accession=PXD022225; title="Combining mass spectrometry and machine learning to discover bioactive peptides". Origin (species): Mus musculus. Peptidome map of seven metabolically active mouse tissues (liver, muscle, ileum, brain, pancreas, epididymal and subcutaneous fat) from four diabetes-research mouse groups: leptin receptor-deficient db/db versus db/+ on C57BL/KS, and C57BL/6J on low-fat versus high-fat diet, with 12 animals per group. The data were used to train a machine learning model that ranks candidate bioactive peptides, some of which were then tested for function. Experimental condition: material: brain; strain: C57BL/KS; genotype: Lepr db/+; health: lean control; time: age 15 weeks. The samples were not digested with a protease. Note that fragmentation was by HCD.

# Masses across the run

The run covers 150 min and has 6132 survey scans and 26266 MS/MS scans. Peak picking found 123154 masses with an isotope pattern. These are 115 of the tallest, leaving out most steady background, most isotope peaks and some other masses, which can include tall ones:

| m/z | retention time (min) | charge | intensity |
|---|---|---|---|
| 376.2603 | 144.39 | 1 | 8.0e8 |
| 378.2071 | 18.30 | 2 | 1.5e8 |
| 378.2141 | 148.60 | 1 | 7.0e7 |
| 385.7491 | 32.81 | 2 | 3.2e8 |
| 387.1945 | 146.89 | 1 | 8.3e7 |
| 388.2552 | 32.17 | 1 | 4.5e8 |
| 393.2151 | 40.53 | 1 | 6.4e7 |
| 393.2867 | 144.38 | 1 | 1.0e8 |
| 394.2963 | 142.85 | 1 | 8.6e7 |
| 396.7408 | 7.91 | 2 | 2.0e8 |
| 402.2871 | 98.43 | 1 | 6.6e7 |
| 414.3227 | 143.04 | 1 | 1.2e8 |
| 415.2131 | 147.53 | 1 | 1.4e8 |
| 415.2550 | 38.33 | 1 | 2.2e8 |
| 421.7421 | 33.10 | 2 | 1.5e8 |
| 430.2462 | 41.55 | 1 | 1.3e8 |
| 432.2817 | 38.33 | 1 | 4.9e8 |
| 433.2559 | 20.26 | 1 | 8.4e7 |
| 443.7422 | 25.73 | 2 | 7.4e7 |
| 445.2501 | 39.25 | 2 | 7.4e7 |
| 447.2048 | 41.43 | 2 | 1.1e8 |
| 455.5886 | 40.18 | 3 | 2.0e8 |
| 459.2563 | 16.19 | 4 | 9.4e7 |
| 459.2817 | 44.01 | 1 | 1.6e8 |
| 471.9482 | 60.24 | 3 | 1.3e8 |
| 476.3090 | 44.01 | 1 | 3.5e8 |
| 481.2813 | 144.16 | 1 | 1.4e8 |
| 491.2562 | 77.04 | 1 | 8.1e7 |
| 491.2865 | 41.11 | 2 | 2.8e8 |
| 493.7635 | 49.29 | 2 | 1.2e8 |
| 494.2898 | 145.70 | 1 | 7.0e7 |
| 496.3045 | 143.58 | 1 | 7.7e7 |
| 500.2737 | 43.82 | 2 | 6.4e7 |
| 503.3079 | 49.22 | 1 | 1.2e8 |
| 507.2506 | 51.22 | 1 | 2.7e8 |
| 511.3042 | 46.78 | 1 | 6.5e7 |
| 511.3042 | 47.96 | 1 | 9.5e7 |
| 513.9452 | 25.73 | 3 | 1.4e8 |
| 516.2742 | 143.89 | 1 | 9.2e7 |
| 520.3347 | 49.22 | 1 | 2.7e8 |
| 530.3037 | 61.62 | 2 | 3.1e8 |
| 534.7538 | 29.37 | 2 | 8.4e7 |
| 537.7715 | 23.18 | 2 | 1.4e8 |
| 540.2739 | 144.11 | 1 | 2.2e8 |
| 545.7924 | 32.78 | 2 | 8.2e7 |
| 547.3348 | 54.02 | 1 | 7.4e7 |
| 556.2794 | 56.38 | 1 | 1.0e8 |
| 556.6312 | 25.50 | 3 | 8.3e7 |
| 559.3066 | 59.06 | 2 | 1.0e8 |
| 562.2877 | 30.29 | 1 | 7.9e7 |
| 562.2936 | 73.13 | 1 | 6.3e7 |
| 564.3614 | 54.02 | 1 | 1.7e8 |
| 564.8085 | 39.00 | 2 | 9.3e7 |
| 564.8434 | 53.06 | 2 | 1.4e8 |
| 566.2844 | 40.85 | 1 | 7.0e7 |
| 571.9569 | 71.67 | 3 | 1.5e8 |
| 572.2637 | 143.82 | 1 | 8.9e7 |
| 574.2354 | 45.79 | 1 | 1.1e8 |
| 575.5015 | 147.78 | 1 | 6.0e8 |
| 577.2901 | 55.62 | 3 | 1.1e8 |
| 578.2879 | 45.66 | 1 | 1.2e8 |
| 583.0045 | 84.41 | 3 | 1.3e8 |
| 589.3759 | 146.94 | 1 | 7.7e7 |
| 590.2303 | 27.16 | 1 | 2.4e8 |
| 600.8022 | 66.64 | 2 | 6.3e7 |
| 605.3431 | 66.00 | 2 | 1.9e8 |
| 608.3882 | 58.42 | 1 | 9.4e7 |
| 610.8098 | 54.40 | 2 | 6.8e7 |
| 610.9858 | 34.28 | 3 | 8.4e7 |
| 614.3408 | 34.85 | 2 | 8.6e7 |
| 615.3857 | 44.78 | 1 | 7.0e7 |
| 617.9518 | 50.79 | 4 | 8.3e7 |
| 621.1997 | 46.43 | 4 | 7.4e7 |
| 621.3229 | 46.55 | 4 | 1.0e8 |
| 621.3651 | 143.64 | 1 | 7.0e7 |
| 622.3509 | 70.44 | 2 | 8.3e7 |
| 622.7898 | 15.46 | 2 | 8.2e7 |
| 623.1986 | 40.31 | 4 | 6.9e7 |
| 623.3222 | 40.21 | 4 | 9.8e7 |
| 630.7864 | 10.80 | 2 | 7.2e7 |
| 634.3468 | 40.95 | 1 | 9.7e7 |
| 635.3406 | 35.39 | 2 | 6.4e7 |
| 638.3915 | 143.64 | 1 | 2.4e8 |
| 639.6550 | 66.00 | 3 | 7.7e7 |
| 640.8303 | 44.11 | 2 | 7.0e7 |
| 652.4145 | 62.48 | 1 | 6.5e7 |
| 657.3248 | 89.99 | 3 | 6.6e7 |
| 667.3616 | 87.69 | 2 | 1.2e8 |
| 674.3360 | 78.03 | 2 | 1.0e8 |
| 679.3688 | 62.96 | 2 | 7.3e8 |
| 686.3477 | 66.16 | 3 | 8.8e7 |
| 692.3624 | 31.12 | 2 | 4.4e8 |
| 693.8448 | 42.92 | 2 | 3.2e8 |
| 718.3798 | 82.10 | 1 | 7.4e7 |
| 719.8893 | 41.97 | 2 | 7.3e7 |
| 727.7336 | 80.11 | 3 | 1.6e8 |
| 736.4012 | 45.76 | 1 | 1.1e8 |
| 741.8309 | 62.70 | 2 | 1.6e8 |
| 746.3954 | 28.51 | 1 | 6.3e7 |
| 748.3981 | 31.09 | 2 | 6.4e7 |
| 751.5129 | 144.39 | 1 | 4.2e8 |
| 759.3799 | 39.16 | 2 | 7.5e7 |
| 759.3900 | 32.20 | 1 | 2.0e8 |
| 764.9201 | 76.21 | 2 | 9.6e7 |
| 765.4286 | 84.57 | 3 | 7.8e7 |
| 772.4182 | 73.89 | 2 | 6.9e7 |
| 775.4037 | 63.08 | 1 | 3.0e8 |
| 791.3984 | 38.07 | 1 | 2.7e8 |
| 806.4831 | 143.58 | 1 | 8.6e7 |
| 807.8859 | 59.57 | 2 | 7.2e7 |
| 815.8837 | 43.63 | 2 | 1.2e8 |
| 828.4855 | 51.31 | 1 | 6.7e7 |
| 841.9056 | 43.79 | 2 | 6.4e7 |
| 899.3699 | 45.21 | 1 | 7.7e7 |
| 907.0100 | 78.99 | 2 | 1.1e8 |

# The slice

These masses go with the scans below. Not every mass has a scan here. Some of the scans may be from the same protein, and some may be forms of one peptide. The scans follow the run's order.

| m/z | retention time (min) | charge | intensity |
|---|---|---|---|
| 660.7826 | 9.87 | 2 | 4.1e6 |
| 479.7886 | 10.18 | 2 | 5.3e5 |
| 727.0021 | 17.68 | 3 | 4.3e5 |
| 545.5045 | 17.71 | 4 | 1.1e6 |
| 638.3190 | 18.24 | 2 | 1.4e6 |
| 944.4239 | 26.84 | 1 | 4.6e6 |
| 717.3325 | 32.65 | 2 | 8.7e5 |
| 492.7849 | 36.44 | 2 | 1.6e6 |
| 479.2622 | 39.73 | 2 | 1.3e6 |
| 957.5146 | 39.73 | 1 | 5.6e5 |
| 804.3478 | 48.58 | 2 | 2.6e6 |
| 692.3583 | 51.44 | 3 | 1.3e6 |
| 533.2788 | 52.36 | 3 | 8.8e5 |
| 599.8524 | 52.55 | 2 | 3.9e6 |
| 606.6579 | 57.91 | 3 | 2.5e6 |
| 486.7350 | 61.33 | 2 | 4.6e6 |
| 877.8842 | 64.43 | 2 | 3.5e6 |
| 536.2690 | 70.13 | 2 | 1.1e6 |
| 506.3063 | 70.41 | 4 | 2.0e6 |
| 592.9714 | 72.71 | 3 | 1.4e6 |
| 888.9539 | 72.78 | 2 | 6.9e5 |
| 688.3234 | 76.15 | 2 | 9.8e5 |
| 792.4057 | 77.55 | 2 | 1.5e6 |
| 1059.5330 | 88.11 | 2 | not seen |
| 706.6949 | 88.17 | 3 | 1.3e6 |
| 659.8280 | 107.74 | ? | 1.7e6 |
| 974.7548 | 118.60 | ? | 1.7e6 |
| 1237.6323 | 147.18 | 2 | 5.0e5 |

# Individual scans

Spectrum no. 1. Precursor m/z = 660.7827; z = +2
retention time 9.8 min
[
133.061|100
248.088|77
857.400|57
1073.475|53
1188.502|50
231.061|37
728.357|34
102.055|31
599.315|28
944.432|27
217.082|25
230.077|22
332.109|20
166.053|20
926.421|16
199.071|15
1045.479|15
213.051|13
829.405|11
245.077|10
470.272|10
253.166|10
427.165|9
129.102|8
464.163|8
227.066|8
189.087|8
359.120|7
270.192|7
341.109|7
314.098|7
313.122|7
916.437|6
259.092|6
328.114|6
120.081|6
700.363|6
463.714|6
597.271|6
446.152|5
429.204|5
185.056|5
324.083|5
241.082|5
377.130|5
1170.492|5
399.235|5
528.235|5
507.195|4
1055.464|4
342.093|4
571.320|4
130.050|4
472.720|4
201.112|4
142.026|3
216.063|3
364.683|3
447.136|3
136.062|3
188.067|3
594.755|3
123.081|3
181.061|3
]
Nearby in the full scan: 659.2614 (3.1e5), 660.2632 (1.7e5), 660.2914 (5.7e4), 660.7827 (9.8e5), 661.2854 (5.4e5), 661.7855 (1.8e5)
Hits:
- LREAEEESEDN | very strong, 99%
What each peak is: 102.055 [imm E], 133.061 [y1], 189.087 [internal ES-CO], 199.071 [internal ES-H2O], 217.082 [internal ES], 227.066 [internal ED-H2O], 230.077 [y2-H2O], 231.061 [y2-NH3], 241.082 [internal EE-H2O], 245.077 [internal ED], 248.088 [y2], 253.166 [b2-NH3], 259.092 [internal EE], 270.192 [b2], 314.098 [internal SED-H2O], 332.109 [internal SED], 359.120 [y3-H2O], 364.683 [b6++], 377.130 [y3], 399.235 [b3], 429.204 [b7++], 446.152 [y4-H2O], 447.136 [y4-NH3], 463.714 [b8-H2O++], 464.163 [y4], 470.272 [b4], 472.720 [b8++], 528.235 [b9-H2O++], 571.320 [a5], 594.755 [b10++], 599.315 [b5], 700.363 [a6], 728.357 [b6], 829.405 [a7], 857.400 [b7], 916.437 [a8], 926.421 [b8-H2O], 944.432 [b8], 1045.479 [a9], 1055.464 [b9-H2O], 1073.475 [b9], 1170.492 [b10-H2O], 1188.502 [b10]

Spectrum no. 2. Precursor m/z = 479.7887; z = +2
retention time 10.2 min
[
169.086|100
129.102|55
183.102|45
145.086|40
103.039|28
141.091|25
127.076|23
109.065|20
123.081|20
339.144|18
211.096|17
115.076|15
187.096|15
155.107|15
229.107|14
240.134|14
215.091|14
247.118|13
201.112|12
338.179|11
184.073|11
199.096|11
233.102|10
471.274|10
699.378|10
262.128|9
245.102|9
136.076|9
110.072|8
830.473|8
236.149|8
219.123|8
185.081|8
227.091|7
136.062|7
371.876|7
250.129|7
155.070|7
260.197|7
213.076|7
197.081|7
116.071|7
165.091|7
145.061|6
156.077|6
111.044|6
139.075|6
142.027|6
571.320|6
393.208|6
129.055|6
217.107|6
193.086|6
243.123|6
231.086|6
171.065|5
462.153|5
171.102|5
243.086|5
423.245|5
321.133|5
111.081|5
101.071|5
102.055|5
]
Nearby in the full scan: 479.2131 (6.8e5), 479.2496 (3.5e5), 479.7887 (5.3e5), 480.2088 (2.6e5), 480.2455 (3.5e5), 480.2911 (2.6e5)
Hits:
- KGVSAQQKL | strong, 90%
What each peak is: 101.071 [imm Q], 260.197 [y2], 471.274 [precursor-NH3++], 571.320 [b6], 699.378 [b7], 830.473 [y8]

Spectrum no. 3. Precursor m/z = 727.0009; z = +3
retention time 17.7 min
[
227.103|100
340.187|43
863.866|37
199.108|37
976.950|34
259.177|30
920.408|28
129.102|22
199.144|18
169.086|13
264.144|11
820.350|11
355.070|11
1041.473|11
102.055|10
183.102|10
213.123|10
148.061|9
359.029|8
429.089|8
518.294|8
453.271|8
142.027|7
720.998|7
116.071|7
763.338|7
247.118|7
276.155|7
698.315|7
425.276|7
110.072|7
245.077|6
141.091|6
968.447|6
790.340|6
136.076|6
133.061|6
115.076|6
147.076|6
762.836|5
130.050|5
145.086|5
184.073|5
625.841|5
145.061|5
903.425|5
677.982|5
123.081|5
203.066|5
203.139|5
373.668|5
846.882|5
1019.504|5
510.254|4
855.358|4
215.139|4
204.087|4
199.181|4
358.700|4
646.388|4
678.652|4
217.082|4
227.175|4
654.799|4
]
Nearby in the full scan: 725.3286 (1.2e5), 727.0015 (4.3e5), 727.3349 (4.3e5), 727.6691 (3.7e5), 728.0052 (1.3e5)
Hits:
- PEILSDESSSDEDEKKNKE | very strong, 99%
What each peak is: 102.055 [imm E], 130.050 [y1-H2O], 148.061 [y1], 199.108 [a2], 199.181 [internal IL-CO], 203.066 [internal SD], 217.082 [internal ES], 227.103 [b2], 227.175 [internal IL], 245.077 [internal DE], 276.155 [y2], 340.187 [b3], 425.276 [a4], 453.271 [b4], 510.254 [y8++], 518.294 [y4], 646.388 [y5], 654.799 [y11++], 698.315 [y12++], 720.998 [precursor-H2O+++], 762.836 [y13++], 763.338 [y13++ iso1], 820.350 [y14++], 855.358 [y15-NH3++], 863.866 [y15++], 920.408 [y16++], 976.950 [y17++], 1019.504 [y8], 1041.473 [y18++]

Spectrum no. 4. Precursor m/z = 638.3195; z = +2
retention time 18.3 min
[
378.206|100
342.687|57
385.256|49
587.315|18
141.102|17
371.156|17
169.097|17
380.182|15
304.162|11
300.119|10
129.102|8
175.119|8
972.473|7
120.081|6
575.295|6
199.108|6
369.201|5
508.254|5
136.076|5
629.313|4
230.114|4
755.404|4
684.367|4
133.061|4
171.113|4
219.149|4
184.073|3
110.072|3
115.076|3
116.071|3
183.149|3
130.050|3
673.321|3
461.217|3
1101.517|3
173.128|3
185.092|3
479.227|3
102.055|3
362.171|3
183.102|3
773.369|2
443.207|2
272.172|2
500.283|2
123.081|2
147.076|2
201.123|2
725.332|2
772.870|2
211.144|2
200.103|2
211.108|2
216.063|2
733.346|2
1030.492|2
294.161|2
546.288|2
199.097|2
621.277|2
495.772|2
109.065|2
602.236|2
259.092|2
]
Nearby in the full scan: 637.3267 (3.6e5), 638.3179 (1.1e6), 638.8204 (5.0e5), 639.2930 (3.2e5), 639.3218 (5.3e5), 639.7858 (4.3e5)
Hits:
- [+42.0106]-SVSARSAAAEER | strong, 90%
What each peak is: 102.055 [a1], 130.050 [b1], 175.119 [y1], 201.123 [a2], 211.108 [b2-H2O], 304.162 [y2], 629.313 [precursor-H2O++], 733.346 [y7], 972.473 [b10], 1030.492 [y10-NH3], 1101.517 [b11]

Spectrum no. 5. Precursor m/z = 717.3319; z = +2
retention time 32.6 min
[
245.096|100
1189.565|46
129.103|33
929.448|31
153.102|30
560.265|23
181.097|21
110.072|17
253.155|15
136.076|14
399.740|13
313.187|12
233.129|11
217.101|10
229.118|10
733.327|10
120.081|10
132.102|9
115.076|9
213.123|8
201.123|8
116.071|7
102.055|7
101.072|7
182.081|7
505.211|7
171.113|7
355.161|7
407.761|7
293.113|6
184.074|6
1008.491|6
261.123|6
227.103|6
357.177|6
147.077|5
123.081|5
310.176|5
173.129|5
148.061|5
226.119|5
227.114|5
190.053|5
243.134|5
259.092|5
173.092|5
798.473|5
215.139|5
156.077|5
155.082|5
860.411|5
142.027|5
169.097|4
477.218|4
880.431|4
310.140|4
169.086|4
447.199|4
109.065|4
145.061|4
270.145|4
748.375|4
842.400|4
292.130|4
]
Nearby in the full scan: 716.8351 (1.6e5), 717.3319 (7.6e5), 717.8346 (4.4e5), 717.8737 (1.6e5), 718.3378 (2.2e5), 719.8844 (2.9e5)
Hits:
- PM[+15.9949]PYPVTQGHQY | very strong, 99%
What each peak is: 101.072 [imm Q], 110.072 [imm H], 136.076 [imm Y], 181.097 [b2-CH4SO], 182.081 [y1], 217.101 [a2], 245.096 [b2], 292.130 [y2-H2O], 293.113 [y2-NH3], 310.140 [y2], 447.199 [y3], 477.218 [a4], 505.211 [b4], 733.327 [y6], 929.448 [y8], 1189.565 [y10]

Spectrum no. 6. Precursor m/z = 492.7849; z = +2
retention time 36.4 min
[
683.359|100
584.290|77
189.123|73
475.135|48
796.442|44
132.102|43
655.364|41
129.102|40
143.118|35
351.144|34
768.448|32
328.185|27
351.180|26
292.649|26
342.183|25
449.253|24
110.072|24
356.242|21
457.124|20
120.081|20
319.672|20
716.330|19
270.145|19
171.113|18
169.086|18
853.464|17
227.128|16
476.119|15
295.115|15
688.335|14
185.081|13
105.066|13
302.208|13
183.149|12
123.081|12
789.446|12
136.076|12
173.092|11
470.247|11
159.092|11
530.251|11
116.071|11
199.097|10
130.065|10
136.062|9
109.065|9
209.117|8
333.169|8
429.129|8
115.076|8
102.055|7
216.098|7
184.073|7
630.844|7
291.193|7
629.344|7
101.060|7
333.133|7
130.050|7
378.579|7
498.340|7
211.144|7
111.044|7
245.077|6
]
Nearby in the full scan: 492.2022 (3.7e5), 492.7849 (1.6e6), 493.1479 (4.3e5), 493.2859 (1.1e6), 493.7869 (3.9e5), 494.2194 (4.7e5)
Hits:
- RQGQNVIGL | very strong, 99%
What each peak is: 132.102 [y1], 171.113 [y2-H2O], 189.123 [y2], 292.649 [b5++], 302.208 [y3], 470.247 [b4], 584.290 [b5], 655.364 [a6], 683.359 [b6], 768.448 [a7], 796.442 [b7], 853.464 [b8]

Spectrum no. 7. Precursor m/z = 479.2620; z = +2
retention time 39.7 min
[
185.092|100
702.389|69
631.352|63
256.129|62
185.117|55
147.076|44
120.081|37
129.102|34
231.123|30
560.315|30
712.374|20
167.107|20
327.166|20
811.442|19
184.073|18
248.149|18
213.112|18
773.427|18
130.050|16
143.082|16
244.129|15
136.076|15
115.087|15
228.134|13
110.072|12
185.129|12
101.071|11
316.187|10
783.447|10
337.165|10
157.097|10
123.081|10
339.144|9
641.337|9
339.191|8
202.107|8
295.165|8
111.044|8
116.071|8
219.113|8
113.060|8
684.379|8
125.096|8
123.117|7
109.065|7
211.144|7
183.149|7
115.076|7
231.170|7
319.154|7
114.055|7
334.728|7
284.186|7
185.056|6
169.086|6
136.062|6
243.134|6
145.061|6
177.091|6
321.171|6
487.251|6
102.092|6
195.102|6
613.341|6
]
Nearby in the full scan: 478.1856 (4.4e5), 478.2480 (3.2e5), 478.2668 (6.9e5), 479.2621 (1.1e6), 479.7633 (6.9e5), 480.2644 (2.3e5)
Hits:
- [+42.0106]-AAAAASRAVGA | very strong, 99%
What each peak is: 114.055 [b1], 115.087 [internal AA-CO], 143.082 [internal AA], 147.076 [y2], 157.097 [a2], 185.092 [b2], 228.134 [a3], 256.129 [b3], 321.171 [b7++], 327.166 [b4], 560.315 [y6], 613.341 [y7-H2O], 631.352 [y7], 641.337 [b7], 684.379 [y8-H2O], 702.389 [y8], 712.374 [b8], 773.427 [y9], 783.447 [a9], 811.442 [b9]

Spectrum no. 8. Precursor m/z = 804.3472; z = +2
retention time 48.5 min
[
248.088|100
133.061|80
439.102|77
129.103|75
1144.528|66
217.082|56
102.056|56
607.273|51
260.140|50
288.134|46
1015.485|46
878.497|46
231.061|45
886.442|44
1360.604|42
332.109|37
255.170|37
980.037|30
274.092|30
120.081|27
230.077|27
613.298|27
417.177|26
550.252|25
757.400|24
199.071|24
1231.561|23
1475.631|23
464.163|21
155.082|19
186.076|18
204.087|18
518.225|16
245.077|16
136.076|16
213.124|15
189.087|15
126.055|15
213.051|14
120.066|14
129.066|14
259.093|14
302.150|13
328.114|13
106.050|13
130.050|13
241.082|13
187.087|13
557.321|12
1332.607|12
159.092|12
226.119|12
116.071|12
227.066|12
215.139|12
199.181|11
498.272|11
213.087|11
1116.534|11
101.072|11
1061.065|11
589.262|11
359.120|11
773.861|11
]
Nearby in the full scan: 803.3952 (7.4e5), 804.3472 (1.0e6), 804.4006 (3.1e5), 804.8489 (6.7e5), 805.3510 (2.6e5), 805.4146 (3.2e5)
Compared with scan 1, this peptide measures about 287.13 Da heavier. Recurring here: that scan's y1, y2 and y4. Moved by the same mass: scan 1's b2 to 557.321 (b4 here), b4 to 757.400 (b6 here), b5 to 886.442 (b7 here), b6 to 1015.485 (b8 here), b7 to 1144.528 (b9 here).
Hits:
- TWLREAEEESEDN | very strong, 99%
What each peak is: 102.056 [imm E], 133.061 [y1], 159.092 [imm W], 189.087 [internal ES-CO], 199.071 [internal ES-H2O], 217.082 [internal ES], 227.066 [internal ED-H2O], 230.077 [y2-H2O], 231.061 [y2-NH3], 241.082 [internal EE-H2O], 245.077 [internal ED], 248.088 [y2], 259.093 [internal EE], 260.140 [a2], 288.134 [b2], 332.109 [internal SED], 359.120 [y3-H2O], 464.163 [y4], 557.321 [b4], 607.273 [b10-H2O++], 757.400 [b6], 886.442 [b7], 1015.485 [b8], 1116.534 [a9], 1144.528 [b9], 1231.561 [b10], 1332.607 [a11], 1360.604 [b11], 1475.631 [b12]

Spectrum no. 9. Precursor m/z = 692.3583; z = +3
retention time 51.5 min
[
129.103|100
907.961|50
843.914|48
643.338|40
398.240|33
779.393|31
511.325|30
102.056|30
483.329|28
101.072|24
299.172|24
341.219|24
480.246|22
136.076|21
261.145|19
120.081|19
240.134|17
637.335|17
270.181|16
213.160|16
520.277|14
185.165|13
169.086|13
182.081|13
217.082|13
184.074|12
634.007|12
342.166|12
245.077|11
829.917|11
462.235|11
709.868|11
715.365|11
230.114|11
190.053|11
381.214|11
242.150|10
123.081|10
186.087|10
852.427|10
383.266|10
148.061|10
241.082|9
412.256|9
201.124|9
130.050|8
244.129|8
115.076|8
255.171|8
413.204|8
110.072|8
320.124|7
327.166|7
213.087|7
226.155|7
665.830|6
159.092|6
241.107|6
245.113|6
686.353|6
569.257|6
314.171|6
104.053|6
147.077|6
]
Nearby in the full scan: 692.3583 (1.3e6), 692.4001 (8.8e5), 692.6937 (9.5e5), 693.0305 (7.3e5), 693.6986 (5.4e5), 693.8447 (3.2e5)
Hits:
- [+42.0106]-ANRGPSYGLSREVQEKIE | strong, 90%
What each peak is: 101.072 [imm Q], 102.056 [imm E], 130.050 [y1-H2O], 136.076 [imm Y], 148.061 [y1], 261.145 [y2], 665.830 [b12++], 686.353 [precursor-H2O+++], 715.365 [b13++], 779.393 [b14++], 843.914 [b15++], 907.961 [b16++]

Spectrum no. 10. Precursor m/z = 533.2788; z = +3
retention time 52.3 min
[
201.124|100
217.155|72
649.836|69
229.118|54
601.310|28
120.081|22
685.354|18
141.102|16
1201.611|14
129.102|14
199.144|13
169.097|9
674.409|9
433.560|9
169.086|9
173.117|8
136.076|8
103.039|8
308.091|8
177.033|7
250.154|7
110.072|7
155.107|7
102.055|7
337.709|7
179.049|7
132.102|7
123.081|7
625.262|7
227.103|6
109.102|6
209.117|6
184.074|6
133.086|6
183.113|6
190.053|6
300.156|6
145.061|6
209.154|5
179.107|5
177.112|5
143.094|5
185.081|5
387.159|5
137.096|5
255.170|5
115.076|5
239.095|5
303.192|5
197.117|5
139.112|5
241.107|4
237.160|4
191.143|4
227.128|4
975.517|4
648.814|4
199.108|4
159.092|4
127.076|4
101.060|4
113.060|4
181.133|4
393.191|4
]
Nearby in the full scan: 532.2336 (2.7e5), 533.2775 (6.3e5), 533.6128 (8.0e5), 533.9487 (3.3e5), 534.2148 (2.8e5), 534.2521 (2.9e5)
Hits:
- DLAPPEWDWRKKG | strong, 90%
What each peak is: 102.055 [imm E], 141.102 [internal AP-CO], 159.092 [imm W], 169.097 [internal AP], 199.108 [internal PE-CO], 201.124 [a2], 227.103 [internal PE], 229.118 [b2], 300.156 [b3], 337.709 [y5++], 433.560 [y10+++], 601.310 [y9++], 625.262 [internal PPEWD], 649.836 [y10++], 674.409 [y5], 685.354 [y11++], 975.517 [y7], 1201.611 [y9]

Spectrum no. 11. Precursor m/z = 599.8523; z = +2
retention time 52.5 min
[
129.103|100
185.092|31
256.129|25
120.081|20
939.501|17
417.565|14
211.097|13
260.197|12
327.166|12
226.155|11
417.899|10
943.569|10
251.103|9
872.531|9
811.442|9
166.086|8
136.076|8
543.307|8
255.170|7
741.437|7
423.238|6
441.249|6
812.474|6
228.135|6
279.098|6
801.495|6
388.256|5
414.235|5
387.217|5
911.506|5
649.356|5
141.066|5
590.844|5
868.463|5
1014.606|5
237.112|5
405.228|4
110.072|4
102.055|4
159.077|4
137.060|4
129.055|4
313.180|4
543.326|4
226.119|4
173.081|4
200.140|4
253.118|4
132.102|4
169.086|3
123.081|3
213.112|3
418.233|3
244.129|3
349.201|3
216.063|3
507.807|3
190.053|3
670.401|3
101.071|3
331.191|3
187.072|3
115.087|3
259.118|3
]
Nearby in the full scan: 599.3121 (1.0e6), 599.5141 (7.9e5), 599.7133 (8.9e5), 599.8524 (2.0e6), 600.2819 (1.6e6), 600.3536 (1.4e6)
Relative to scan 7, the neutral mass is about 241.18 Da heavier. Recurring here: scan 7's b2, b3, b4 and b9. Moved by the same mass: scan 7's y2 to 388.256 (y4 here), y6 to 801.495 (y8 here), y7 to 872.531 (y9 here), y8 to 943.569 (y10 here), y9 to 1014.606 (y11 here).
Hits:
- [+42.0106]-AAAAASRAVGAKL | very strong, 99%
What each peak is: 132.102 [y1], 185.092 [b2], 228.135 [a3], 256.129 [b3], 260.197 [y2], 327.166 [b4], 388.256 [y4], 507.807 [y11++], 543.326 [y12++], 590.844 [precursor-H2O++], 801.495 [y8], 811.442 [b9], 868.463 [b10], 872.531 [y9], 911.506 [a11], 939.501 [b11], 943.569 [y10], 1014.606 [y11]

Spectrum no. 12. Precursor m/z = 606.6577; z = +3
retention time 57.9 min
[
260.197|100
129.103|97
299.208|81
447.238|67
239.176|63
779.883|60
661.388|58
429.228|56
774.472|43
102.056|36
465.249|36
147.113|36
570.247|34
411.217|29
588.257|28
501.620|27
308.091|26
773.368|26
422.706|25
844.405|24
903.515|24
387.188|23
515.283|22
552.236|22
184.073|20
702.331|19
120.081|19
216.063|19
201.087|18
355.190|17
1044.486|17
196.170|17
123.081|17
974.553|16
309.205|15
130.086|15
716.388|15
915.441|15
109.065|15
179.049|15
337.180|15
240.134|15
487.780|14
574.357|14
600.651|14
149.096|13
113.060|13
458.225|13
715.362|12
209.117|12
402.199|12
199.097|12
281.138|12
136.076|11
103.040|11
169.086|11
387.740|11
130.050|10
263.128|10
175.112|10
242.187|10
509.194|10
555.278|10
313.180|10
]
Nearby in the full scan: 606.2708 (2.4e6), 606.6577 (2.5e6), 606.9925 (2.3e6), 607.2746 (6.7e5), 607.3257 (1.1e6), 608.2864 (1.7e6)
Hits:
- [+42.0106]-SEKSVEAAAELSAKDLK | very strong, 99%
What each peak is: 102.056 [a1], 129.103 [y1-H2O], 130.050 [b1], 130.086 [y1-NH3], 147.113 [y1], 201.087 [internal EA], 242.187 [y2-H2O], 260.197 [y2], 387.188 [b3], 387.740 [y7++], 402.199 [internal SAKD], 422.706 [b8++], 458.225 [b9++], 487.780 [y9++], 555.278 [b5-H2O], 574.357 [y5], 600.651 [precursor-H2O+++], 661.388 [y6], 702.331 [b6], 716.388 [y14++], 773.368 [b7], 774.472 [y7], 779.883 [b15++], 844.405 [b8], 903.515 [y8], 915.441 [b9], 974.553 [y9], 1044.486 [b10]

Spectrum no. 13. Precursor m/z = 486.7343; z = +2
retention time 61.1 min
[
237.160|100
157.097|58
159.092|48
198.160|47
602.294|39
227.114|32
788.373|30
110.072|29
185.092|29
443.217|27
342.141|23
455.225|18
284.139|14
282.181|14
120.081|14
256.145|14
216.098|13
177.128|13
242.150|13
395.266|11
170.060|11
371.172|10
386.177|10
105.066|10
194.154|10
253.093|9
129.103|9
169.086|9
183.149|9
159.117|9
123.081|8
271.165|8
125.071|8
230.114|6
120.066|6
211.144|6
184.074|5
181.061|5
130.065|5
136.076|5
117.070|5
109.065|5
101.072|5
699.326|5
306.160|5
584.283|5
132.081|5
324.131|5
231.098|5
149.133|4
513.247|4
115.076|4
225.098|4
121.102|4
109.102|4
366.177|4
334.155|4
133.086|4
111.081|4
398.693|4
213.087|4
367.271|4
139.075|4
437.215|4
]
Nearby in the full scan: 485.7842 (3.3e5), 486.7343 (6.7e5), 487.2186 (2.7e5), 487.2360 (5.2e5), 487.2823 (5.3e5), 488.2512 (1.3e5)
Hits:
- SPWFIDHA | very strong, 99%
What each peak is: 110.072 [imm H], 120.081 [imm F], 157.097 [a2], 159.092 [imm W], 185.092 [b2], 225.098 [internal DH-CO], 227.114 [y2], 253.093 [internal DH], 256.145 [internal PW-CO], 284.139 [internal PW], 306.160 [internal WF-CO], 324.131 [y3-H2O], 334.155 [internal WF], 342.141 [y3], 366.177 [internal IDH], 371.172 [b3], 437.215 [y4-H2O], 443.217 [y7++], 455.225 [y4], 513.247 [internal FIDH], 584.283 [y5-H2O], 602.294 [y5], 788.373 [y6]

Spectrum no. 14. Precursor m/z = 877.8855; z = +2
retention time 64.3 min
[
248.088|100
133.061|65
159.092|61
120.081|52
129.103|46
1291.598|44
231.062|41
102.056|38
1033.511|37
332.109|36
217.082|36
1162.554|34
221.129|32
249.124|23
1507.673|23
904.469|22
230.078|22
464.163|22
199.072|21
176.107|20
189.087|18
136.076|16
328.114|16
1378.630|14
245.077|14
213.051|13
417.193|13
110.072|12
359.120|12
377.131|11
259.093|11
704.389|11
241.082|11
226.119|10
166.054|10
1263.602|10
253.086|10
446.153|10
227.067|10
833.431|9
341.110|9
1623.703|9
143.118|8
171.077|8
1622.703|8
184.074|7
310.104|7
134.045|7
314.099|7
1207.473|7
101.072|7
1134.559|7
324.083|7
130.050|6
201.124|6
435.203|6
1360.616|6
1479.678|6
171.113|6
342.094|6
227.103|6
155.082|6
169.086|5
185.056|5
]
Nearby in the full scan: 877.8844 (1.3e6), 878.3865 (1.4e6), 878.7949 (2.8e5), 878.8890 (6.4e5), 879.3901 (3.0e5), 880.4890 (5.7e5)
Compared with scan 8, the neutral mass is about 147.08 Da heavier. The peaks in common include that scan's y1, y2 and y4. Shifted by that mass: that scan's b2 to 435.203 (b3 here), b4 to 704.389 (b5 here), b6 to 904.469 (b7 here), b7 to 1033.511 (b8 here), b8 to 1162.554 (b9 here).
Hits:
- FTWLREAEEESEDN | very strong, 99%
What each peak is: 102.056 [imm E], 120.081 [imm F], 133.061 [y1], 159.092 [imm W], 189.087 [internal ES-CO], 199.072 [internal ES-H2O], 217.082 [internal ES], 221.129 [a2], 227.067 [internal ED-H2O], 230.078 [y2-H2O], 231.062 [y2-NH3], 241.082 [internal EE-H2O], 245.077 [internal ED], 248.088 [y2], 249.124 [b2], 259.093 [internal EE], 314.099 [internal SED-H2O], 332.109 [internal SED], 359.120 [y3-H2O], 377.131 [y3], 417.193 [b3-H2O], 435.203 [b3], 446.153 [y4-H2O], 464.163 [y4], 704.389 [b5], 833.431 [b6], 904.469 [b7], 1033.511 [b8], 1134.559 [a9], 1162.554 [b9], 1207.473 [y10], 1263.602 [a10], 1291.598 [b10], 1360.616 [b11-H2O], 1378.630 [b11], 1479.678 [a12], 1507.673 [b12], 1622.703 [b13], 1623.703 [b13 iso1]

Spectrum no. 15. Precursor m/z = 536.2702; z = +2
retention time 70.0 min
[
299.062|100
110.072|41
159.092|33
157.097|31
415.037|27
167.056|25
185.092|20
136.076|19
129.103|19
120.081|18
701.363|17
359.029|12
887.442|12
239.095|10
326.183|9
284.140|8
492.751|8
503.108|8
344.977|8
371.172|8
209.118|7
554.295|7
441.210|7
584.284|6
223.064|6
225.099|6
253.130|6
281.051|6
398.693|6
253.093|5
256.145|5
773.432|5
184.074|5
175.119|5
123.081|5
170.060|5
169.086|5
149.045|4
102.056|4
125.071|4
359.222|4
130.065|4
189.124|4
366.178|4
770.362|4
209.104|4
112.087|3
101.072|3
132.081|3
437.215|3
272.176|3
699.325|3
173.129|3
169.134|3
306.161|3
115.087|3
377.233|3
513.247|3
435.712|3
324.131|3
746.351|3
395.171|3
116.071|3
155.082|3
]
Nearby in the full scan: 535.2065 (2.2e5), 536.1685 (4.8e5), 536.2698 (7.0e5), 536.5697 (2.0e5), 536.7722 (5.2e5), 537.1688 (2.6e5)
Relative to scan 13, the neutral mass is about 99.07 Da heavier. The peaks in common include that scan's b2 and b3. Shifted by that mass: scan 13's y2 to 326.183 (y3 here), y3 to 441.210 (y4 here), y4 to 554.295 (y5 here), y5 to 701.363 (y6 here), y6 to 887.442 (y7 here).
Hits:
- SPWFIDHAV | very strong, 99%
What each peak is: 110.072 [imm H], 120.081 [imm F], 157.097 [a2], 159.092 [imm W], 185.092 [b2], 189.124 [y2], 324.131 [internal DHA], 326.183 [y3], 366.178 [internal IDH], 371.172 [b3], 437.215 [internal IDHA], 441.210 [y4], 492.751 [y8++], 513.247 [internal FIDH], 554.295 [y5], 701.363 [y6], 746.351 [b6], 887.442 [y7]

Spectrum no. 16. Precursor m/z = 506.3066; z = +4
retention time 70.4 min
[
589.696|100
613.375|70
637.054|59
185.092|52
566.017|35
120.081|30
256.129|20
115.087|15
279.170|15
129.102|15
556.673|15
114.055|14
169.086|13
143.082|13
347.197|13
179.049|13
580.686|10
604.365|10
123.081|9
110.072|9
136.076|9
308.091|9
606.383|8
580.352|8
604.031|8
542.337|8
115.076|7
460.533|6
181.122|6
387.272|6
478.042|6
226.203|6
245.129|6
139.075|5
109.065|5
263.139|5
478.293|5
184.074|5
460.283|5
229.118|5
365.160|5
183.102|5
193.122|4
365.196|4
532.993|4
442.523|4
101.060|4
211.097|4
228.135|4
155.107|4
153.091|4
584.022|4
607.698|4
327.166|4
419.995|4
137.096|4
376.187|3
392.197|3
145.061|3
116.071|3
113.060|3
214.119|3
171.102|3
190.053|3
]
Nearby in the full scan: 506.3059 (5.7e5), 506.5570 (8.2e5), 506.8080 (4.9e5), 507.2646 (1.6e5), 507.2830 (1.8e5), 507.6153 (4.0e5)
Relative to scan 11, the neutral mass is about 823.51 Da heavier. The peaks in common include scan 11's b2, b3 and b4.
Hits:
- [+42.0106]-AAAAASRAVGAKLGLREIRV | strong, 90%
What each peak is: 114.055 [b1], 115.087 [internal AA-CO], 143.082 [internal AA], 185.092 [b2], 214.119 [internal AAA], 228.135 [a3], 256.129 [b3], 327.166 [b4], 387.272 [y3], 442.523 [y17++++], 460.283 [y18++++], 460.533 [y18++++ iso1], 478.042 [y19++++], 478.293 [y19++++ iso1], 542.337 [y15+++], 566.017 [y16+++], 589.696 [y17+++], 606.383 [y11++], 613.375 [y18+++], 637.054 [y19+++]

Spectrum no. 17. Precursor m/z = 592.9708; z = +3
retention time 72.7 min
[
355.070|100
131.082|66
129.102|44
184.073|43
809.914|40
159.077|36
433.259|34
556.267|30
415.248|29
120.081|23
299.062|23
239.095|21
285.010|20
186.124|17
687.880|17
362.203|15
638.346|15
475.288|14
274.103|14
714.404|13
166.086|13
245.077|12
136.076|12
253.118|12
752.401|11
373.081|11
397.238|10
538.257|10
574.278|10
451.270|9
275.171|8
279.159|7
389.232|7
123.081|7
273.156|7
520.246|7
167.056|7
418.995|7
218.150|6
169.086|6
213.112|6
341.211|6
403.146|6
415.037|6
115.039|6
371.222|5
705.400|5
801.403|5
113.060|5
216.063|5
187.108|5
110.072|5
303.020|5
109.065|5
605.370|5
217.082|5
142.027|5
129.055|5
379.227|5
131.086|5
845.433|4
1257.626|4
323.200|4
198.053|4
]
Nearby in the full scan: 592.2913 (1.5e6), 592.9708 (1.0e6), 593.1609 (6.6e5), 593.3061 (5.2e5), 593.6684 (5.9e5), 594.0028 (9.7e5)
Hits:
- SADEVTRAMQNVLSGKA | very strong, 99%
What each peak is: 131.082 [a2], 159.077 [b2], 218.150 [y2], 273.156 [internal SGK], 274.103 [b3], 275.171 [y3], 362.203 [y4], 403.146 [b4], 475.288 [y5], 638.346 [y12++], 687.880 [y13++], 752.401 [y14++], 801.403 [y15-NH3++], 809.914 [y15++], 845.433 [y16++]

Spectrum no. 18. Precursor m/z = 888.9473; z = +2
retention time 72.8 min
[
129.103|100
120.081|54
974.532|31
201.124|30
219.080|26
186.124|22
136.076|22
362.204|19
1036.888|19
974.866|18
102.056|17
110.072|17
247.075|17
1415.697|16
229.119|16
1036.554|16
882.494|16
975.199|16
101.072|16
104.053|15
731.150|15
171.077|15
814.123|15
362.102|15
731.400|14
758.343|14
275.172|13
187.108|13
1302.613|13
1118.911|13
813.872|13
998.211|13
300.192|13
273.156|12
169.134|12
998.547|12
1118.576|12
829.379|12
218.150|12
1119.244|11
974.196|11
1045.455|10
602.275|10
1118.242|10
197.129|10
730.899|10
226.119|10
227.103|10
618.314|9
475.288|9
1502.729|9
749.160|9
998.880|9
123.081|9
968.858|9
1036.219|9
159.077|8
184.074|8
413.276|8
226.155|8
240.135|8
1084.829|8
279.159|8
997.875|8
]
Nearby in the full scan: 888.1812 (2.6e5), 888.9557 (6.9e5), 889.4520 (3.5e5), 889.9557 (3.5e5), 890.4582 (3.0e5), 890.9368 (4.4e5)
The same neutral mass as scan 17, at another charge and at about the same time. Recurring here: scan 17's b2, y2, y3, y4 and y5.
Hits:
- SADEVTRAMQNVLSGKA | strong, 90%
What each peak is: 101.072 [imm Q], 102.056 [imm E], 104.053 [imm M], 159.077 [b2], 201.124 [y2-NH3], 218.150 [y2], 275.172 [y3], 362.204 [y4], 475.288 [y5], 602.275 [b11++], 1302.613 [b12], 1415.697 [b13], 1502.729 [b14]

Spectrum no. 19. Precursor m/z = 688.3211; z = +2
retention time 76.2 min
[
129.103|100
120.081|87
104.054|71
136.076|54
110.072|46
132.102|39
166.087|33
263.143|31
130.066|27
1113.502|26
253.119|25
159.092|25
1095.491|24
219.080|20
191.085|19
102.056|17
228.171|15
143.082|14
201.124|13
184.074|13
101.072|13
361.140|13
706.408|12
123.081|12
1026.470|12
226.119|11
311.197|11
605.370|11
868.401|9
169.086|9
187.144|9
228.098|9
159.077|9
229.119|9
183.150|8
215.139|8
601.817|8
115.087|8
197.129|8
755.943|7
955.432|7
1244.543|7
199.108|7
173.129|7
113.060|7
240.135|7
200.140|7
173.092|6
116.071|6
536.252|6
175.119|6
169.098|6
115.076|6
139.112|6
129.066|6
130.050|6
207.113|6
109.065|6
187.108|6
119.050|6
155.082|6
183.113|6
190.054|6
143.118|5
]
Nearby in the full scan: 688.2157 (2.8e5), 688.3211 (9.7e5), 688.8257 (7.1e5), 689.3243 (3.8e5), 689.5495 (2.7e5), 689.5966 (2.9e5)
Hits:
- KYFENWSASMI | very strong, 99%
What each peak is: 102.056 [imm E], 104.054 [imm M], 120.081 [imm F], 132.102 [y1], 136.076 [imm Y], 159.092 [imm W], 263.143 [y2], 868.401 [b6], 955.432 [b7], 1026.470 [b8], 1095.491 [b9-H2O], 1113.502 [b9], 1244.543 [b10]

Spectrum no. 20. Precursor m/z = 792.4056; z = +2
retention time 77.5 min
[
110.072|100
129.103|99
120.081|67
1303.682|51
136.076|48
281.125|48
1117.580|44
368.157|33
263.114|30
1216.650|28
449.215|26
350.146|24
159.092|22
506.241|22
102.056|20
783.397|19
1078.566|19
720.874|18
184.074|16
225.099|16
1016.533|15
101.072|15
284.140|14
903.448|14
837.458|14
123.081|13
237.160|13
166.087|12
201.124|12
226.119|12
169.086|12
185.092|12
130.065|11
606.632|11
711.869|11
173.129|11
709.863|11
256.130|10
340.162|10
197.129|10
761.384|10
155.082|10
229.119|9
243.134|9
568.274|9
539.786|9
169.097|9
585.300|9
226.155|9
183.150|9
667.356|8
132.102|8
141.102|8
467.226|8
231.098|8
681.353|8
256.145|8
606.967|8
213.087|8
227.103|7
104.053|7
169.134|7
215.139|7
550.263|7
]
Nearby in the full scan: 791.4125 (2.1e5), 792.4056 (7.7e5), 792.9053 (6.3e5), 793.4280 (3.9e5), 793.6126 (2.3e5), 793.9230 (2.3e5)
Hits:
- [+42.0106]-THSVTLRGPSPWGF | very strong, 99%
What each peak is: 110.072 [imm H], 120.081 [imm F], 155.082 [internal GP], 159.092 [imm W], 166.087 [y1], 173.129 [internal VT-CO], 185.092 [internal PS], 197.129 [internal TL-H2O], 201.124 [internal VT], 215.139 [internal TL], 225.099 [internal HS], 256.145 [internal PW-CO], 263.114 [b2-H2O], 281.125 [b2], 284.140 [internal PW], 340.162 [a3], 350.146 [b3-H2O], 368.157 [b3], 449.215 [b4-H2O], 467.226 [b4], 506.241 [y4], 539.786 [b10++], 550.263 [b5-H2O], 568.274 [b5], 681.353 [b6], 709.863 [b13++], 711.869 [y13-H2O++], 720.874 [y13++], 783.397 [precursor-H2O++], 837.458 [b7], 903.448 [y8], 1016.533 [y9], 1078.566 [b10], 1117.580 [y10], 1216.650 [y11], 1303.682 [y12]

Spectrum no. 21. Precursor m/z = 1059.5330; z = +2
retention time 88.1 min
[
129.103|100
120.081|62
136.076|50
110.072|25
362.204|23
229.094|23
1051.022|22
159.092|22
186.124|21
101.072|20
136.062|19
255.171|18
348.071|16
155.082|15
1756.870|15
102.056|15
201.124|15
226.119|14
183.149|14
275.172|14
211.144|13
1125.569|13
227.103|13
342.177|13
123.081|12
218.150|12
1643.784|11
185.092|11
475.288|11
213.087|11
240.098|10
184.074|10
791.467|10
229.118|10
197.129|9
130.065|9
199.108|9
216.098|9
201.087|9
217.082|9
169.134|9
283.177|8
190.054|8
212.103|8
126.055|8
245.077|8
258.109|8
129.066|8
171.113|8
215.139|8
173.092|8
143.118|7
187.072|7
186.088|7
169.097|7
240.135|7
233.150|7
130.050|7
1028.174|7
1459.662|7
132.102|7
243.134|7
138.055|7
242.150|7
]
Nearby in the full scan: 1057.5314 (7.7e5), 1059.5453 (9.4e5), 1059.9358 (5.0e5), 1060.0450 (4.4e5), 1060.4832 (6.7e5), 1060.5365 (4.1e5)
Against scan 17, the neutral mass is about 341.16 Da heavier. Recurring here: that scan's y2, y3, y4 and y5.
Hits:
- NNLSADEVTRAMQNVLSGKA | strong, 90%
What each peak is: 101.072 [imm Q], 102.056 [imm E], 201.124 [y2-NH3], 218.150 [y2], 229.094 [b2], 275.172 [y3], 342.177 [b3], 362.204 [y4], 475.288 [y5], 1051.022 [precursor-NH3++], 1643.784 [b15], 1756.870 [b16]

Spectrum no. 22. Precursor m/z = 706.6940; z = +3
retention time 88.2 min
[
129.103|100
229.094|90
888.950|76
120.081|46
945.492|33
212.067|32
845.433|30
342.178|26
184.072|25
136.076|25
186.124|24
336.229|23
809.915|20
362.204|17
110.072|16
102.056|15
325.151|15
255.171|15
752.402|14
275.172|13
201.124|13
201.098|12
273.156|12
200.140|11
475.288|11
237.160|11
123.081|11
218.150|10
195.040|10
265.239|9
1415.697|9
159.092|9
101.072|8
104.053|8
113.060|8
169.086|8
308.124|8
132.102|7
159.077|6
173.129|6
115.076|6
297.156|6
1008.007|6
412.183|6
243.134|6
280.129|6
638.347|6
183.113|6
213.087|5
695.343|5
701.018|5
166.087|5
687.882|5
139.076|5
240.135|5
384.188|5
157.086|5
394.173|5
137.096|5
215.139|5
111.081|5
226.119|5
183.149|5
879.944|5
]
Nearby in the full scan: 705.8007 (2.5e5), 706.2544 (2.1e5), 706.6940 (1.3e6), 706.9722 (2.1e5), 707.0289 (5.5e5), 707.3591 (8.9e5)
The same neutral mass as scan 21, in a different charge state and at about the same time. The peaks in common include scan 21's b2, b3, y2, y3, y4 and y5.
Hits:
- NNLSADEVTRAMQNVLSGKA | very strong, 99%
What each peak is: 101.072 [imm Q], 102.056 [imm E], 104.053 [imm M], 159.077 [internal SA], 186.124 [internal GK], 200.140 [y2-H2O], 201.098 [a2], 201.124 [y2-NH3], 212.067 [b2-NH3], 218.150 [y2], 229.094 [b2], 273.156 [internal SGK], 275.172 [y3], 325.151 [b3-NH3], 342.178 [b3], 362.204 [y4], 412.183 [b4-NH3], 475.288 [y5], 638.347 [y12++], 687.882 [y13++], 701.018 [precursor-NH3+++], 752.402 [y14++], 809.915 [y15++], 845.433 [y16++], 879.944 [y17-H2O++], 888.950 [y17++], 945.492 [y18++]

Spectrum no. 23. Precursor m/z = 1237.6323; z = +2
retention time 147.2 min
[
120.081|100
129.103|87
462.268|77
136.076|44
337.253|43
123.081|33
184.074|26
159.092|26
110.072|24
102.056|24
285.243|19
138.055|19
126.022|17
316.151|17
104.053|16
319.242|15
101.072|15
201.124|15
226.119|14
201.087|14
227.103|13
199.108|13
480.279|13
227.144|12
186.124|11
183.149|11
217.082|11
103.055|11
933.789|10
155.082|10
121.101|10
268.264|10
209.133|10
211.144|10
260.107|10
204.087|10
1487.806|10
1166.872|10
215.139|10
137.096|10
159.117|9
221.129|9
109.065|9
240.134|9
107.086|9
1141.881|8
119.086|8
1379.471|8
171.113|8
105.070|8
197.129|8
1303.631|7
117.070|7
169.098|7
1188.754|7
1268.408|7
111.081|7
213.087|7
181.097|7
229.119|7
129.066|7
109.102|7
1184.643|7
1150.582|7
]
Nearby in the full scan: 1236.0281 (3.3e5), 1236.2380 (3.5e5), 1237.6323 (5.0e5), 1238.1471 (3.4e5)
Hits: unidentified

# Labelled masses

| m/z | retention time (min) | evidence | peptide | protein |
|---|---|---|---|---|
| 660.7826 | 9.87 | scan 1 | LREAEEESEDN | Eif4g3 |
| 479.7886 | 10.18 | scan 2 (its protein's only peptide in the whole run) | KGVSAQQKL | Elfn2 (rests on one peptide) |
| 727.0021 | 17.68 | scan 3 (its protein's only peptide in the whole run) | PEILSDESSSDEDEKKNKE | Dek (rests on one peptide) |
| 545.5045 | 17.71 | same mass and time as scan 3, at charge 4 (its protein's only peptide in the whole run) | PEILSDESSSDEDEKKNKE | Dek (rests on one peptide) |
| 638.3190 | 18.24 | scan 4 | [+42.0106]-SVSARSAAAEER | Septin7 |
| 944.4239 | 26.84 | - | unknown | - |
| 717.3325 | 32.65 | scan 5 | PM[+15.9949]PYPVTQGHQY | Eif4g3 |
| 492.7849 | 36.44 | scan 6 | RQGQNVIGL | Tagln3 |
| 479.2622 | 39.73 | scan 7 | [+42.0106]-AAAAASRAVGA | Ndufa2 |
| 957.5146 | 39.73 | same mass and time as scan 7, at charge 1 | [+42.0106]-AAAAASRAVGA | Ndufa2 |
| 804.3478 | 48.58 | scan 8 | TWLREAEEESEDN | Eif4g3 |
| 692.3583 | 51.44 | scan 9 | [+42.0106]-ANRGPSYGLSREVQEKIE | Tagln3 |
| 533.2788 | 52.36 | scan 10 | DLAPPEWDWRKKG | Ctsf |
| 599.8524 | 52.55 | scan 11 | [+42.0106]-AAAAASRAVGAKL | Ndufa2 |
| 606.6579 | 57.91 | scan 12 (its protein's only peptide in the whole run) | [+42.0106]-SEKSVEAAAELSAKDLK | Ptms (rests on one peptide) |
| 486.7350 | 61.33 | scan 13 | SPWFIDHA | Ctsf |
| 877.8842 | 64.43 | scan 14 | FTWLREAEEESEDN | Eif4g3 |
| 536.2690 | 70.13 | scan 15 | SPWFIDHAV | Ctsf |
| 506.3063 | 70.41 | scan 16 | [+42.0106]-AAAAASRAVGAKLGLREIRV | Ndufa2 |
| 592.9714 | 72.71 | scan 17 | SADEVTRAMQNVLSGKA | Ndufa2 |
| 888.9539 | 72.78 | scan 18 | SADEVTRAMQNVLSGKA | Ndufa2 |
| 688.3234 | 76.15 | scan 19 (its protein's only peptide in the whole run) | KYFENWSASMI | Mtco2 (rests on one peptide) |
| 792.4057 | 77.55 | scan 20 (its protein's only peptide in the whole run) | [+42.0106]-THSVTLRGPSPWGF | Pdlim4 (rests on one peptide) |
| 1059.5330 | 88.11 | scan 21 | NNLSADEVTRAMQNVLSGKA | Ndufa2 |
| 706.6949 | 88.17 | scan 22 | NNLSADEVTRAMQNVLSGKA | Ndufa2 |
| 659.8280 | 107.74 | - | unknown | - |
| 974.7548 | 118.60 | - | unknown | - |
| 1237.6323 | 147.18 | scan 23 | unknown | - |

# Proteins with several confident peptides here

- Scans 1, 5, 8 and 14: 4 peptides of Eukaryotic translation initiation factor 4 gamma 3 (Eif4g3, Q80XI3). These scans cover residues 55-66 and 1566-1579 of its 1579 residues.
- Scans 6 and 9: 2 peptides of Transgelin-3 (Tagln3, Q9R1Q8). These scans cover residues 2-19 and 168-176 of its 199 residues.
- Scans 7, 11, 16, 17, 18, 21 and 22: 5 peptides of NADH dehydrogenase [ubiquinone] 1 alpha subcomplex subunit 2 (Ndufa2, Q9CQ75). These scans cover residues 2-21 and 80-99 of its 99 residues.
- Scans 10, 13 and 15: 3 peptides of Cathepsin F (Ctsf, Q9R013). These scans cover residues 247-259 and 403-411 of its 462 residues.